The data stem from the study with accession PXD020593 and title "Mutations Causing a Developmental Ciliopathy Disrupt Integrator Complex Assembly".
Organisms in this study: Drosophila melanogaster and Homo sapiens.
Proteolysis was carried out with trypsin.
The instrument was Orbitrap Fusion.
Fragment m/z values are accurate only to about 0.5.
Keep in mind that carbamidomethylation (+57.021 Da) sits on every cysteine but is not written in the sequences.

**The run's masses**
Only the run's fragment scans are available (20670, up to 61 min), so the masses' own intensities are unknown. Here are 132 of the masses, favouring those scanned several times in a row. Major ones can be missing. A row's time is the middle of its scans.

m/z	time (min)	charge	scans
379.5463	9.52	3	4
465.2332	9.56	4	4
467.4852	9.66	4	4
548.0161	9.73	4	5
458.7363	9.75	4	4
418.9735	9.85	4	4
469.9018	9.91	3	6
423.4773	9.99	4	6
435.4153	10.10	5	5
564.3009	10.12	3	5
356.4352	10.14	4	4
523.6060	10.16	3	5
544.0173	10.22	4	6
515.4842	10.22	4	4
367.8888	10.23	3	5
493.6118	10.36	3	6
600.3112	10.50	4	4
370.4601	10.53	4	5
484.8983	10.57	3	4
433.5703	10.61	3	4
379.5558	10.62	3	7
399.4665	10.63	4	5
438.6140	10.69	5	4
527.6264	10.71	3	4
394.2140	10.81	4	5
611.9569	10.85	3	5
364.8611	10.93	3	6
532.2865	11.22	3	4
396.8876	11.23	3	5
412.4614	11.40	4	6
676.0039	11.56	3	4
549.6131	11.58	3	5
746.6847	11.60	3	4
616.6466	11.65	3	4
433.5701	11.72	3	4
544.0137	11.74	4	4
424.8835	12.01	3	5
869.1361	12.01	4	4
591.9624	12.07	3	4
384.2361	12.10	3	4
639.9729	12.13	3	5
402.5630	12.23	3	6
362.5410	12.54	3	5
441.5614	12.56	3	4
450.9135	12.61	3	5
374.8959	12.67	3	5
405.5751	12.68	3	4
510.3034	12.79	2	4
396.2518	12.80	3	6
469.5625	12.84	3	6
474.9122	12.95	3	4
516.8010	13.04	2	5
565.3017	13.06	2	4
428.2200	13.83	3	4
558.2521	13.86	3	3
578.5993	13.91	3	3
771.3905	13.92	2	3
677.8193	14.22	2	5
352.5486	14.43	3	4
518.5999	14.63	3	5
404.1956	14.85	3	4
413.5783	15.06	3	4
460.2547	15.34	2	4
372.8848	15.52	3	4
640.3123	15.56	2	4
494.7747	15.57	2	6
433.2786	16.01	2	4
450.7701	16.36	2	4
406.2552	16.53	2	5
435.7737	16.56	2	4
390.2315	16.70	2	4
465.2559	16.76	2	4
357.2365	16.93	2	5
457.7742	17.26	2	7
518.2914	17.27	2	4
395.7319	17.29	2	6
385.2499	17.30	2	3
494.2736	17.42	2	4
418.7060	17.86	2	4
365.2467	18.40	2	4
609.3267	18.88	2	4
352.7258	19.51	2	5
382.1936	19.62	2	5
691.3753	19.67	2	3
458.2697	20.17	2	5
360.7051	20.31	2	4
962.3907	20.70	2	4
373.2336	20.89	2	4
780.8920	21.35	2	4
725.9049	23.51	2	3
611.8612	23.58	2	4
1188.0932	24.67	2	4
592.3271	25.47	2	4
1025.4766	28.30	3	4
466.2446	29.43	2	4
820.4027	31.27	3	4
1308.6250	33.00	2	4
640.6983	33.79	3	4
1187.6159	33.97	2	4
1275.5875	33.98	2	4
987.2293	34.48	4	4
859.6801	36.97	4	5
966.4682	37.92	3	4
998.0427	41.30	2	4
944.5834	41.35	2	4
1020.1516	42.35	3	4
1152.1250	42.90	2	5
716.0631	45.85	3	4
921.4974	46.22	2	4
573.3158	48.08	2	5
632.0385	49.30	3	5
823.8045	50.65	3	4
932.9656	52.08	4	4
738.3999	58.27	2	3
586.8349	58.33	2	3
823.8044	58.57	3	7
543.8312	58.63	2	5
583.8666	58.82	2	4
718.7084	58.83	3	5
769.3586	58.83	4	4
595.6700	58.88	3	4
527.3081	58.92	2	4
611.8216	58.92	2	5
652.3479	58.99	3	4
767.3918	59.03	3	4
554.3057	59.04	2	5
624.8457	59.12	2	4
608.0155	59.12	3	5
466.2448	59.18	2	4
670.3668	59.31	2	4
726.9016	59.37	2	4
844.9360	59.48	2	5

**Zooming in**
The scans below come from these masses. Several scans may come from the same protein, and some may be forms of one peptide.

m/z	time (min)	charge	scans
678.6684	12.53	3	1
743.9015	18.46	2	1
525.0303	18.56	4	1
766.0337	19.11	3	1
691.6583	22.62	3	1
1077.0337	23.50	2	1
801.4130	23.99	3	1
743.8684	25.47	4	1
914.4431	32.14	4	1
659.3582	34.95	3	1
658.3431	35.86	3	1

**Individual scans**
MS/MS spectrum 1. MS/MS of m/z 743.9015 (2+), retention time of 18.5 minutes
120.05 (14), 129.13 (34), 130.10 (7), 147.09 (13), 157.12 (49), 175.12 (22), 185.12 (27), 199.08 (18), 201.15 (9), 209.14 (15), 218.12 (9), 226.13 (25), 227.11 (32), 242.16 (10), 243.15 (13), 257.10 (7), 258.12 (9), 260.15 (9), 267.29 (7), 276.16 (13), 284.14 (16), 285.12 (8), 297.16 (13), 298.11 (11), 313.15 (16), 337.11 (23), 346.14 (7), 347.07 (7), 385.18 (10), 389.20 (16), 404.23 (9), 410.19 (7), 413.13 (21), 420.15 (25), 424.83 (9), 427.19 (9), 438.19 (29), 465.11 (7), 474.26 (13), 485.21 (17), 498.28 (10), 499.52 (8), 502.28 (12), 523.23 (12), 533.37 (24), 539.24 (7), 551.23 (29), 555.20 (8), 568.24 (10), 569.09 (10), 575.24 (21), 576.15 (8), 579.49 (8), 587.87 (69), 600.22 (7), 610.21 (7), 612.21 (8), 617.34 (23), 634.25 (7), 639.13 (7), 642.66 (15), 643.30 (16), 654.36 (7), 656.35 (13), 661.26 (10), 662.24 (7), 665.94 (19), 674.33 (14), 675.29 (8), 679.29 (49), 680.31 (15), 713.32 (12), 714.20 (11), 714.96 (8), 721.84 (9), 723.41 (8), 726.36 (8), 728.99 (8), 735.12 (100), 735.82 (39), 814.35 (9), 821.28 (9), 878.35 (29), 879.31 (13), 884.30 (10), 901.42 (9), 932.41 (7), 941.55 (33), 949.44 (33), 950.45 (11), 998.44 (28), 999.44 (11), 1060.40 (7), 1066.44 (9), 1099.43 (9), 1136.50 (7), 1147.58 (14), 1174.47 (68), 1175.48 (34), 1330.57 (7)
Ranking:
  ALQPQAGFVTGAQAK: 0.99
From: Dynamin associated protein 160, isoform D (Dap160, M9ND00)
Annotation: 120.05 imm. F, 129.13 y1-H2O, 147.09 y1, 157.12 a2, 185.12 b2, 218.12 y2, 313.15 b3, 346.14 y3, 410.19 b4, 474.26 y5, 539.24 y11(2+), 575.24 y6, 576.15 y6 iso1, 587.87 y12(2+), 674.33 y7, 675.29 y7 iso1, 735.12 p-H2O(2+), 735.82 p-NH3(2+), 821.28 y8, 878.35 y9, 879.31 y9 iso1, 932.41 y10-NH3, 949.44 y10, 950.45 y10 iso1, 1060.40 y11-NH3, 1174.47 y12, 1175.48 y12 iso1

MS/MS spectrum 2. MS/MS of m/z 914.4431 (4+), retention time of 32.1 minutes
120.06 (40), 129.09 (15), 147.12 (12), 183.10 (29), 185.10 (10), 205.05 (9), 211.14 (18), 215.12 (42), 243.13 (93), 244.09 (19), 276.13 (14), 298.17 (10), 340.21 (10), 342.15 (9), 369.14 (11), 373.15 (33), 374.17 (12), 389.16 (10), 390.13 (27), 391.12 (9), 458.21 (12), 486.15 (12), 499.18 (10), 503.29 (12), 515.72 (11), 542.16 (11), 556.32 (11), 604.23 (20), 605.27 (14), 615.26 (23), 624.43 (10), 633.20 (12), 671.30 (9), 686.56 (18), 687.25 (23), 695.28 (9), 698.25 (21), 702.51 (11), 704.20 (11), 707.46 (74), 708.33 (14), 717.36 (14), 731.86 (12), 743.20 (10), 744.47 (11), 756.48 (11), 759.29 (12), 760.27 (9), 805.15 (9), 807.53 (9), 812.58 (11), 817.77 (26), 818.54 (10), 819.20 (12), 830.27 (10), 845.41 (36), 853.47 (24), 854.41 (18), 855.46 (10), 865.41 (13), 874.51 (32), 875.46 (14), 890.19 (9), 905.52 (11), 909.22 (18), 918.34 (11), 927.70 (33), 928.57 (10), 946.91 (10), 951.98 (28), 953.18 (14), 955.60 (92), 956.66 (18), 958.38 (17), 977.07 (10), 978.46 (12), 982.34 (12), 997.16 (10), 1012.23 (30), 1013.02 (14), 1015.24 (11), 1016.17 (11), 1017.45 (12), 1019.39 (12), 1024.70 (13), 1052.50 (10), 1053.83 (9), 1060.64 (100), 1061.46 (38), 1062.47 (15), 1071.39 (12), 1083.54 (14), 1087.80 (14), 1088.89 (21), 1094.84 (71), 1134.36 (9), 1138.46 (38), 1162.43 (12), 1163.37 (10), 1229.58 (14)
Ranking:
  IEMPLSEDKDETFPLGFAFDTSTTHQLTINEK: 0.99
From: Nuclear pore complex protein Nup214 (Nup214, Q9W1X4)
Annotation: 120.06 imm. F, 129.09 y1-H2O, 147.12 y1, 215.12 a2, 243.13 b2, 276.13 y2, 373.15 y3-NH3, 390.13 y3, 391.12 y3 iso1, 503.29 y4, 604.23 y5, 671.30 b6, 707.46 y19(3+), 717.36 y6, 845.41 y7, 955.60 y17(2+), 982.34 y8, 1012.23 y18(2+), 1060.64 y19(2+), 1083.54 y9, 1094.84 y29(3+), 1134.36 y20(2+), 1138.46 y30(3+)

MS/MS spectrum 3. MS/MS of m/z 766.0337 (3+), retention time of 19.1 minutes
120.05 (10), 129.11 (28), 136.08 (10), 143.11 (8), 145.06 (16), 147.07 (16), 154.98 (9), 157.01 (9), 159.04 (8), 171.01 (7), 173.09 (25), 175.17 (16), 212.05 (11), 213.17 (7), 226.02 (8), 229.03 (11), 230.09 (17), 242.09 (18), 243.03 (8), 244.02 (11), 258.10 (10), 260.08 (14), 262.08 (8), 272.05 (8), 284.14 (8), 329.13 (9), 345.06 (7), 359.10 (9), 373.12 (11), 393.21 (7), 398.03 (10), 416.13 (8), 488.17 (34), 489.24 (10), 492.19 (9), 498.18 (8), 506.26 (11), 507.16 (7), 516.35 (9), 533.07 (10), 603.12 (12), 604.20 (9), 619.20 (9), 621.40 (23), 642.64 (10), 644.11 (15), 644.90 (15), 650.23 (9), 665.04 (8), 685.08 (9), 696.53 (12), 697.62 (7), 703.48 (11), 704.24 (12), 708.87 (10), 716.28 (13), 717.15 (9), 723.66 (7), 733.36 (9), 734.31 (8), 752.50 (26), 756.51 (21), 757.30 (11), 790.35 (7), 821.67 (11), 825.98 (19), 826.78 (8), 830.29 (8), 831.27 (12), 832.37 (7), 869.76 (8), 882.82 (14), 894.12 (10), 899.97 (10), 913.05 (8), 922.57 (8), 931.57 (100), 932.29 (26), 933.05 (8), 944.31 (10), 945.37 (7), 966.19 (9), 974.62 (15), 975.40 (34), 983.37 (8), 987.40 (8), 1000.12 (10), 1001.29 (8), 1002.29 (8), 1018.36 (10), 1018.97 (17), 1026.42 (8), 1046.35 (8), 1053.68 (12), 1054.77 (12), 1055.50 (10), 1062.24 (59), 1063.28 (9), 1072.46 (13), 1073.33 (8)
Ranking:
  ATSSSPNFSSGAEKLDLDGQAGR picked at isotope +1: 0.99
From: Eukaryotic translation initiation factor 4 gamma 2 (dNAT1, Q5KTT4)
Annotation: 120.05 imm. F, 145.06 a2, 154.98 b2-H2O, 157.01 y1-H2O, 173.09 b2, 175.17 y1, 260.08 b3, 488.17 y5, 489.24 y5 iso1, 603.12 y6, 708.87 y14(2+), 716.28 y7, 752.50 y15(2+), 790.35 b16(2+), 825.98 y16(2+), 831.27 y8, 832.37 y8 iso1, 882.82 y17(2+), 931.57 y18(2+), 944.31 y9, 945.37 y9 iso1, 975.40 y19(2+), 1018.36 y20(2+), 1055.50 y10-NH3, 1062.24 y21(2+), 1072.46 y10, 1073.33 y10 iso1

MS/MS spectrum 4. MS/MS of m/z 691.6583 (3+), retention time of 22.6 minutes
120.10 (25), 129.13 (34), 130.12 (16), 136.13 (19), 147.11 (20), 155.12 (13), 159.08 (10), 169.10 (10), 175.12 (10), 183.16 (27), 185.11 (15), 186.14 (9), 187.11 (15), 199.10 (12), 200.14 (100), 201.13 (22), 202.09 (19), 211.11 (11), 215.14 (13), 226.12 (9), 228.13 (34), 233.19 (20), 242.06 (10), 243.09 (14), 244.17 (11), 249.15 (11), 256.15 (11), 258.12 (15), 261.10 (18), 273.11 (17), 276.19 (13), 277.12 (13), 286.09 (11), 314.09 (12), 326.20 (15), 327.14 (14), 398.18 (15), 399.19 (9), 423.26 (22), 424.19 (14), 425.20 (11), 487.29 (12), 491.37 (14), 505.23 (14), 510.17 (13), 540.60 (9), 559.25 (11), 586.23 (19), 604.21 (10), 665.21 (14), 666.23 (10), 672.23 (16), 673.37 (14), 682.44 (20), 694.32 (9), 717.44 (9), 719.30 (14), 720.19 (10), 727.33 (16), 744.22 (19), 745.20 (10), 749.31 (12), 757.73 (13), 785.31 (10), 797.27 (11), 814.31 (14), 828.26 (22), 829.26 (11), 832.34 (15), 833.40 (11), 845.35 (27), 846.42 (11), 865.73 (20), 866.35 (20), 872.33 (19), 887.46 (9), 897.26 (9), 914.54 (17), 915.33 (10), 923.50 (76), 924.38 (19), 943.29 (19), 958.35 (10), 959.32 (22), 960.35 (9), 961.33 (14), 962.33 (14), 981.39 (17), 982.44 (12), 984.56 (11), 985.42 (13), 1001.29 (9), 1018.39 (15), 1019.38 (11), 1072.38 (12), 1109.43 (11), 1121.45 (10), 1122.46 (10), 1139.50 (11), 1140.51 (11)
Ranking:
  NLDSEQGKELMNQYFEK: 0.99
From: Eukaryotic translation initiation factor 4 gamma 2 (dNAT1, Q5KTT4)
Annotation: 120.10 imm. F, 129.13 y1-H2O, 136.13 imm. Y, 147.11 y1, 200.14 a2, 228.13 b2, 276.19 y2, 423.26 y3, 559.25 b5, 586.23 y4, 665.21 y10(2+), 744.22 b7 or b13(2+), 757.73 y12(2+), 828.26 y6, 829.26 y6 iso1, 872.33 b8, 923.50 y15(2+), 959.32 y7, 960.35 y7 iso1, 1001.29 b9, 1072.38 y8

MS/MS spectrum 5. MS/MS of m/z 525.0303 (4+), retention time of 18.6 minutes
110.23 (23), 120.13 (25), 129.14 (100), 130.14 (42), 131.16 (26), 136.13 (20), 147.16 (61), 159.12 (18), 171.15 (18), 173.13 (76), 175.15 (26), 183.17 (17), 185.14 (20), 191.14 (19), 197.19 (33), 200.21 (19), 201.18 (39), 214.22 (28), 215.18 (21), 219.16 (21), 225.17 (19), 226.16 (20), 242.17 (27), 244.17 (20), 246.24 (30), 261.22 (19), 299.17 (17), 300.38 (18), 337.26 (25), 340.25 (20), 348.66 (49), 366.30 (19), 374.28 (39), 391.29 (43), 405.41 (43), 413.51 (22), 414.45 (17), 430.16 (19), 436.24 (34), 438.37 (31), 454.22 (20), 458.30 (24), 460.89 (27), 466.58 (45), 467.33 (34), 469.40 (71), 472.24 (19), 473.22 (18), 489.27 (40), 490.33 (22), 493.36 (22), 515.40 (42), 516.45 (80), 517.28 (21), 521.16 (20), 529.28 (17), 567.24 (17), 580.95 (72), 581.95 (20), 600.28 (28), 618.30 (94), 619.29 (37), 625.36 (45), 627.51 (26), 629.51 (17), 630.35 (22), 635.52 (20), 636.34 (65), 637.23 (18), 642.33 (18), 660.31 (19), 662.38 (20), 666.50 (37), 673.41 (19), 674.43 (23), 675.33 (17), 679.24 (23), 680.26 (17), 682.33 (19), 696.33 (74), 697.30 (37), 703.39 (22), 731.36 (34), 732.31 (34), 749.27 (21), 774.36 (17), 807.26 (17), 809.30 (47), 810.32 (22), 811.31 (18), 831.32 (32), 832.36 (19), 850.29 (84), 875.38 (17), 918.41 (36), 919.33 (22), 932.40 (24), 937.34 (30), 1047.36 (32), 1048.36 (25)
Ranking:
  KAHVMEIQLN[+0.9840]GGSIEDKVK: 0.90
From: Large ribosomal subunit protein uL3 (RpL3, O16797)
Annotation: 147.16 y1, 200.21 b2, 246.24 y2, 337.26 b3, 348.66 b6(2+), 366.30 y6(2+), 374.28 y3, 405.41 b7(2+), 436.24 b4, 438.37 y8(2+), 466.58 y9(2+), 469.40 b8(2+), 472.24 y4-NH3, 489.27 y4, 567.24 b5, 580.95 y11(2+), 600.28 y5-H2O, 618.30 y5, 619.29 y5 iso1, 696.33 b6, 697.30 b6 iso1, 731.36 y6, 809.30 b7, 810.32 b7 iso1, 831.32 y15(2+), 875.38 y8, 932.40 y9, 1047.36 y10, 1048.36 y10 iso1

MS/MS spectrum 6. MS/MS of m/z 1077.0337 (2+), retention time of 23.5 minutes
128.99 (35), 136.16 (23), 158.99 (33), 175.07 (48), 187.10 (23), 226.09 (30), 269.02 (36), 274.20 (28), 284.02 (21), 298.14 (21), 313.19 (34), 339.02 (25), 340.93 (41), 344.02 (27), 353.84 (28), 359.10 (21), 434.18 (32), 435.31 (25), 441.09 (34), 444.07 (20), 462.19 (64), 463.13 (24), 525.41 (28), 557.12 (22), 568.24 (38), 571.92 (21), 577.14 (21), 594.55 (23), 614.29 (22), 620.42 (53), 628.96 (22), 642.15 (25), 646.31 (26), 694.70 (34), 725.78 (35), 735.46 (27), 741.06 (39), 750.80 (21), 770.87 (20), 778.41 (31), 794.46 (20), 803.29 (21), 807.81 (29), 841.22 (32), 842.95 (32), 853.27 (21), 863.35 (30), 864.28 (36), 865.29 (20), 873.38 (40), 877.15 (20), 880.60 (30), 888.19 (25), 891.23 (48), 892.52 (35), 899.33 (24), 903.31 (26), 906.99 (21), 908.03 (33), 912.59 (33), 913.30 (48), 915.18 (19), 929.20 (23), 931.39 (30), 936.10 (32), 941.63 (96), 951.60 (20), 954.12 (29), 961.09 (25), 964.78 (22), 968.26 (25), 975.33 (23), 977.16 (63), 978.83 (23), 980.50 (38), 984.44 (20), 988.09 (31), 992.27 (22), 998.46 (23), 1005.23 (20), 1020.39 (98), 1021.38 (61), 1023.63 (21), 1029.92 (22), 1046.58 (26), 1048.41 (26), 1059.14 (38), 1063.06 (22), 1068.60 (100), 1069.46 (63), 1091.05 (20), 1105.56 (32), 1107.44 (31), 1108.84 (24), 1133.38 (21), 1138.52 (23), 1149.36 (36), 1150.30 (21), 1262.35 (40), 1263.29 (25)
Ranking:
  ISAGPQSHILEGVTWDEASR: 0.99
From: Protein hu-li tai shao (hts, Q02645)
Annotation: 158.99 imm. W, 175.07 y1, 444.07 y4-H2O, 462.19 y4, 463.13 y4 iso1, 577.14 y5, 778.41 b8, 863.35 a9, 864.28 y7, 865.29 y7 iso1, 873.38 b9-H2O, 891.23 b9, 941.63 y17(2+), 977.16 y18(2+), 1020.39 y9, 1021.38 y9 iso1, 1133.38 b11, 1149.36 y10, 1150.30 y10 iso1, 1262.35 y11, 1263.29 y11 iso1

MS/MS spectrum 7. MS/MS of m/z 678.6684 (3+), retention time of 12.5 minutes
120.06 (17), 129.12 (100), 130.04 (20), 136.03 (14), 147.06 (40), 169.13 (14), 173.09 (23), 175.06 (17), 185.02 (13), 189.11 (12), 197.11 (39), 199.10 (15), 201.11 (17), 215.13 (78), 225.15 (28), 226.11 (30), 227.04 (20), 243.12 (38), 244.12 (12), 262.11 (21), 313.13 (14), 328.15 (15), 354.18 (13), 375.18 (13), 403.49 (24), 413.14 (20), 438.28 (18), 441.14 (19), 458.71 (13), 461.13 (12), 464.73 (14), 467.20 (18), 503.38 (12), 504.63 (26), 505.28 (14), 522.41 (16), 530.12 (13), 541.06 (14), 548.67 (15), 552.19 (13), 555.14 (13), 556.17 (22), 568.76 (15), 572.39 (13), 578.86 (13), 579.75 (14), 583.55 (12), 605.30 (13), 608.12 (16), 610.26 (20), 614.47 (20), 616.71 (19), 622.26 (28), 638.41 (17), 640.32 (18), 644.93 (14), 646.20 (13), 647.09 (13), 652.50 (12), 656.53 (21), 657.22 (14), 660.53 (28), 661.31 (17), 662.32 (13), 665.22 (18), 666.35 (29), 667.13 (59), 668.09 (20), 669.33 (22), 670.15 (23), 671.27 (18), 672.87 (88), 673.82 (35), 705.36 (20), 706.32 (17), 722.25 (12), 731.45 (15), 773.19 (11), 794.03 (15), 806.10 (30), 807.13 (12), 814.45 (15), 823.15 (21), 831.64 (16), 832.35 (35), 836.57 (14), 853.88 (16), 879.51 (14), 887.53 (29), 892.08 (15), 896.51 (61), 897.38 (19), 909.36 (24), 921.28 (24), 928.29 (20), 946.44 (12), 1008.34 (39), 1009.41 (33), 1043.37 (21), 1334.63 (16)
Ranking:
  ELESNKPEVSDTSDKLDK: 0.99
From: RE13191p (CG13730, Q8SY16)
Annotation: 129.12 y1-H2O, 147.06 y1, 215.13 a2, 243.12 b2, 262.11 y2, 375.18 y3, 441.14 b4-H2O, 503.38 y4, 504.63 y9(2+) or b9-H2O(2+), 555.14 b5-H2O or y15(3+), 665.22 b12(2+), 667.13 y12(2+), 672.87 p-H2O(3+), 705.36 y6, 731.45 y13(2+), 832.35 y15(2+), 896.51 y16(2+), 909.36 b8-H2O, 921.28 y8, 1008.34 y9

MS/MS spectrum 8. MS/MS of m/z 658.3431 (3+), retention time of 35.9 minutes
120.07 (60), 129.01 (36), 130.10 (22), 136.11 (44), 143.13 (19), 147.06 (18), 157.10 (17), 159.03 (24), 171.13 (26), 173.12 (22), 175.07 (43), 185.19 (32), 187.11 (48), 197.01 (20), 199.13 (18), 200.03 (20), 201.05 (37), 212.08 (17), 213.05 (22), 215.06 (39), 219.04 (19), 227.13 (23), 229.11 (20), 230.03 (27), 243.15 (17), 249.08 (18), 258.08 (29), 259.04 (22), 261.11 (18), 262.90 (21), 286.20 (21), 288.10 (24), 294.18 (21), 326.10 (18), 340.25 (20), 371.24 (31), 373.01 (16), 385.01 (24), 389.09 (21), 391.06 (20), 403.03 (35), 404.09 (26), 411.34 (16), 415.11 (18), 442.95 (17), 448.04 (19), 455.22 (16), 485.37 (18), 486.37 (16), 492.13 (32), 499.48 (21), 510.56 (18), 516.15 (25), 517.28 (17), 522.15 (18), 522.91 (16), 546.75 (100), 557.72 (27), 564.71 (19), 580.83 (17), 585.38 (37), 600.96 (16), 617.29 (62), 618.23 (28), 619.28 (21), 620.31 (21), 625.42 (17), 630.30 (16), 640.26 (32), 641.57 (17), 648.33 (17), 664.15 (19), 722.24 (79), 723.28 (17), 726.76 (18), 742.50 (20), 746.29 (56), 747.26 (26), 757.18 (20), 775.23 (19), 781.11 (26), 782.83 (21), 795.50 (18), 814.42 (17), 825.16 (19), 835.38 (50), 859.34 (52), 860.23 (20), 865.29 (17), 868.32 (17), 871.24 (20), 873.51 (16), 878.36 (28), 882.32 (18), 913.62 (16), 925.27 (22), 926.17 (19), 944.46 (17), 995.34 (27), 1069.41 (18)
Ranking:
  VAAGQDWTTAILETIPMR: 0.90
From: tRNA (guanine(9)-N(1))-methyltransferase Trmt10A (Trmt10A, Q9VR56)
Annotation: 159.03 imm. W, 171.13 b2, 175.07 y1, 288.10 y2-H2O, 403.03 y3, 492.13 b10-H2O(2+), 516.15 y4, 522.15 y9(2+), 557.72 b11(2+), 617.29 y5, 618.23 y5 iso1, 746.29 y6, 747.26 y6 iso1, 859.34 y7, 860.23 y7 iso1

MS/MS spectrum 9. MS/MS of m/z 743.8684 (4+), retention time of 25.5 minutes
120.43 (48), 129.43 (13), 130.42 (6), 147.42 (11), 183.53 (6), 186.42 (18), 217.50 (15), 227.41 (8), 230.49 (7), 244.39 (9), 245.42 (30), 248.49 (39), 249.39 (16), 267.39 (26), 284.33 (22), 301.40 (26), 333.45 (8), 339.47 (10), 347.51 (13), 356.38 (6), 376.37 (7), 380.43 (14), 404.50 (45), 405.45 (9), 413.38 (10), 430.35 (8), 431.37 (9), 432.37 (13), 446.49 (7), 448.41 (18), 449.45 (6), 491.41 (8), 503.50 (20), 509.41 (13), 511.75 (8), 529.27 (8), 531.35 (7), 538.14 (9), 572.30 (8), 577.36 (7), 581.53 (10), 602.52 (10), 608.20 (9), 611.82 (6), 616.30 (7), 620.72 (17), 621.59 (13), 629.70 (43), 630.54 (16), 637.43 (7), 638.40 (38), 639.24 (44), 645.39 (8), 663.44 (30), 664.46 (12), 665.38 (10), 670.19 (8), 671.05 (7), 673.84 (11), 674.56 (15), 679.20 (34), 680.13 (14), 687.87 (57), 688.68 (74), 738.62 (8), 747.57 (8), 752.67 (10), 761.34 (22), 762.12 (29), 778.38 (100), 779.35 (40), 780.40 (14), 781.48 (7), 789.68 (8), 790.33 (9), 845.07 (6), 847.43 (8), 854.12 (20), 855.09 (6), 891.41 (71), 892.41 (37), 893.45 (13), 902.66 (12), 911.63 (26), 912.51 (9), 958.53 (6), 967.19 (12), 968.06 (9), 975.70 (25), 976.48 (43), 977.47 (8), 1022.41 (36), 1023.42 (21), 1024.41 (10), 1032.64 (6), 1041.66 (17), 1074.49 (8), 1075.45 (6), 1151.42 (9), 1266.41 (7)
Ranking:
  EHLEKPIQVSNVFGQDEMIDCVGVTK: 0.99
From: Large ribosomal subunit protein uL3 (RpL3, O16797)
Annotation: 120.43 imm. F, 147.42 y1, 248.49 y2, 267.39 b2, 347.51 y3, 380.43 b3, 404.50 y4, 405.45 y4 iso1, 446.49 y8(2+), 491.41 b4-H2O, 503.50 y5, 509.41 b4, 538.14 b9(2+), 581.53 b10(2+), 637.43 b5, 638.40 b11(2+), 663.44 y6, 664.46 y6 iso1, 687.87 b12(2+), 752.67 b13-H2O(2+), 778.38 y7, 779.35 y7 iso1, 790.33 b14(2+), 845.07 b15-H2O(2+), 847.43 b7, 854.12 b15(2+), 891.41 y8, 892.41 y8 iso1, 911.63 b16(2+), 958.53 b8-NH3, 967.19 b17-H2O(2+), 975.70 b8, 976.48 b17(2+), 1022.41 y9, 1023.42 y9 iso1, 1032.64 b18-H2O(2+), 1041.66 b18(2+)

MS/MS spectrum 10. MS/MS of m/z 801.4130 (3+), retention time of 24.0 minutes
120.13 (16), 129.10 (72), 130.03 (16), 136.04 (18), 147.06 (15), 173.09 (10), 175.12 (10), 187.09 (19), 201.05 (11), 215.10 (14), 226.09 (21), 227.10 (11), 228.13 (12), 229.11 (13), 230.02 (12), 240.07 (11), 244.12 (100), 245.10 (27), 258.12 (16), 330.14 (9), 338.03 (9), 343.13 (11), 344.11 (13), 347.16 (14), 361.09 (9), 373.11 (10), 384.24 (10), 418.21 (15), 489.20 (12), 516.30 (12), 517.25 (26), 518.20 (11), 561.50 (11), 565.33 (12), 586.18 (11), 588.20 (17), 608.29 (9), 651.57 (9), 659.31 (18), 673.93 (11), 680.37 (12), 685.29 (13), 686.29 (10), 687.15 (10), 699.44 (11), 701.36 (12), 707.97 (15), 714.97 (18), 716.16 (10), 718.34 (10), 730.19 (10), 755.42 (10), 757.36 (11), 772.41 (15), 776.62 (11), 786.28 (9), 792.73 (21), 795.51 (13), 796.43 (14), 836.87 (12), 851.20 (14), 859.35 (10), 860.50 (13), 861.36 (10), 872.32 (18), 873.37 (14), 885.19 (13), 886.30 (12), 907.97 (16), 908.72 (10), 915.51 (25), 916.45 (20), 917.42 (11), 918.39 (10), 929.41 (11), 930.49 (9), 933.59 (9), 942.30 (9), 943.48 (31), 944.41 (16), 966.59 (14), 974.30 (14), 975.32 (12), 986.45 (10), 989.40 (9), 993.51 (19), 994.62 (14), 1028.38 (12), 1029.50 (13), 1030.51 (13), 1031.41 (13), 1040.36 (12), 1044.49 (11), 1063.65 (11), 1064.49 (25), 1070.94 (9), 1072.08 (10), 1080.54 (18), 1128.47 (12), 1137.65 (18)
Ranking:
  KFAAVAAAEDGAATAEKDAAEAVPK: 0.99
From: Protein hu-li tai shao (hts, Q02645)
Annotation: 120.13 imm. F, 129.10 y1-H2O, 147.06 y1, 244.12 y2, 258.12 b2-H2O, 330.14 b3-NH3 or b7(2+), 343.13 y3, 347.16 b3, 418.21 b4, 517.25 b5, 518.20 b5 iso1, 588.20 b6, 659.31 b7, 685.29 y7, 714.97 y15(2+), 772.41 y16(2+), 795.51 p-H2O(3+), 836.87 y17(2+), 859.35 b9 or b18(2+), 872.32 y18(2+), 907.97 y19(2+), 943.48 y20(2+), 974.30 b10, 1028.38 y22(2+), 1031.41 b11, 1128.47 y11 or b24(2+), 1137.65 y24(2+)

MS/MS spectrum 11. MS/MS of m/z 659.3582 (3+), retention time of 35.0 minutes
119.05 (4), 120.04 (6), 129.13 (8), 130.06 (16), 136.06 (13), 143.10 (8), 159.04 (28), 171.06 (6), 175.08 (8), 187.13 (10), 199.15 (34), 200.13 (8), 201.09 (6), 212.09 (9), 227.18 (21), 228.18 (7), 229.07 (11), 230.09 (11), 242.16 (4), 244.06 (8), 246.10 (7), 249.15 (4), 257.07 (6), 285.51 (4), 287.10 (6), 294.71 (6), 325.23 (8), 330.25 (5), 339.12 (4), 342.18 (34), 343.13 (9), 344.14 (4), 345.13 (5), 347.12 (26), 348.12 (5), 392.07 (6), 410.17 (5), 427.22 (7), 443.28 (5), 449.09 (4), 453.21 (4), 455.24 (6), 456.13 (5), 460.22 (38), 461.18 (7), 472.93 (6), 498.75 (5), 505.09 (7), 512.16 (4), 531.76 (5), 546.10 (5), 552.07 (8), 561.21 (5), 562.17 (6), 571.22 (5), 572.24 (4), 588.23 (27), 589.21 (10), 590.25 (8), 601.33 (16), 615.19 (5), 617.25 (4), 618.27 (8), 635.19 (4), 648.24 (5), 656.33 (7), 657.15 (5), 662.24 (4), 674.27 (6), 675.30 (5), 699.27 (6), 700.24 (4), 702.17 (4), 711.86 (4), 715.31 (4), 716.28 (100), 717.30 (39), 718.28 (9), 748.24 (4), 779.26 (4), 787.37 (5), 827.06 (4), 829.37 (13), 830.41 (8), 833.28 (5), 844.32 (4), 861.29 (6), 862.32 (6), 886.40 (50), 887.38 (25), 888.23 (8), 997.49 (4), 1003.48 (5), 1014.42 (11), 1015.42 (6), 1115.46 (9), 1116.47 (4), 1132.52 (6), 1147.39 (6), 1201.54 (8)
Ranking:
  LLDLYGWTQGLGAQITAR: 0.99
From: Protein hu-li tai shao (hts, Q02645)
Annotation: 136.06 imm. Y, 159.04 imm. W, 175.08 y1, 199.15 a2, 227.18 b2, 229.07 y2-NH3, 246.10 y2, 342.18 b3, 347.12 y3, 455.24 b4, 460.22 y4, 461.18 y4 iso1, 571.22 y5-NH3, 588.23 y5, 589.21 y5 iso1, 618.27 b5, 699.27 y7-NH3, 700.24 y7-NH3 iso1, 716.28 y7, 717.30 y7 iso1, 829.37 y8, 830.41 y8 iso1, 861.29 b7, 886.40 y9, 887.38 y9 iso1, 1014.42 y10, 1015.42 y10 iso1, 1115.46 y11, 1116.47 y11 iso1, 1147.39 b10

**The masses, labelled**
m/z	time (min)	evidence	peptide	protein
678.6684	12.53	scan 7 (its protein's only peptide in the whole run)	ELESNKPEVSDTSDKLDK	RE13191p (Q8SY16) (rests on one peptide)
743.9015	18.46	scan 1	ALQPQAGFVTGAQAK	Dap160
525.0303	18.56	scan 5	KAHVMEIQLN[+0.9840]GGSIEDKVK	RpL3
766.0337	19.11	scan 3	ATSSSPNFSSGAEKLDLDGQAGR picked at isotope +1	dNAT1
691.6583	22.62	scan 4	NLDSEQGKELMNQYFEK	dNAT1
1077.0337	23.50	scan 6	ISAGPQSHILEGVTWDEASR	hts
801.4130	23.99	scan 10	KFAAVAAAEDGAATAEKDAAEAVPK	hts
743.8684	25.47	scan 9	EHLEKPIQVSNVFGQDEMIDCVGVTK	RpL3
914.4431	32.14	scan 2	IEMPLSEDKDETFPLGFAFDTSTTHQLTINEK	Nup214
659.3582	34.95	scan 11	LLDLYGWTQGLGAQITAR	hts
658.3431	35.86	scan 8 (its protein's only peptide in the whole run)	VAAGQDWTTAILETIPMR	Trmt10A (rests on one peptide)

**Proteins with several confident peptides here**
- Scans 3 and 4: 2 peptides of Eukaryotic translation initiation factor 4 gamma 2 (dNAT1, Q5KTT4). These scans cover residues 737-753 and 1057-1079 of its 1526 residues.
- Scans 5 and 9: 2 peptides of Large ribosomal subunit protein uL3 (RpL3, O16797). These scans cover residues 177-195 and 199-224 of its 416 residues.
- Scans 6, 10 and 11: 3 peptides of Protein hu-li tai shao (hts, Q02645). These scans cover residues 129-146, 337-361 and 519-538 of its 1156 residues.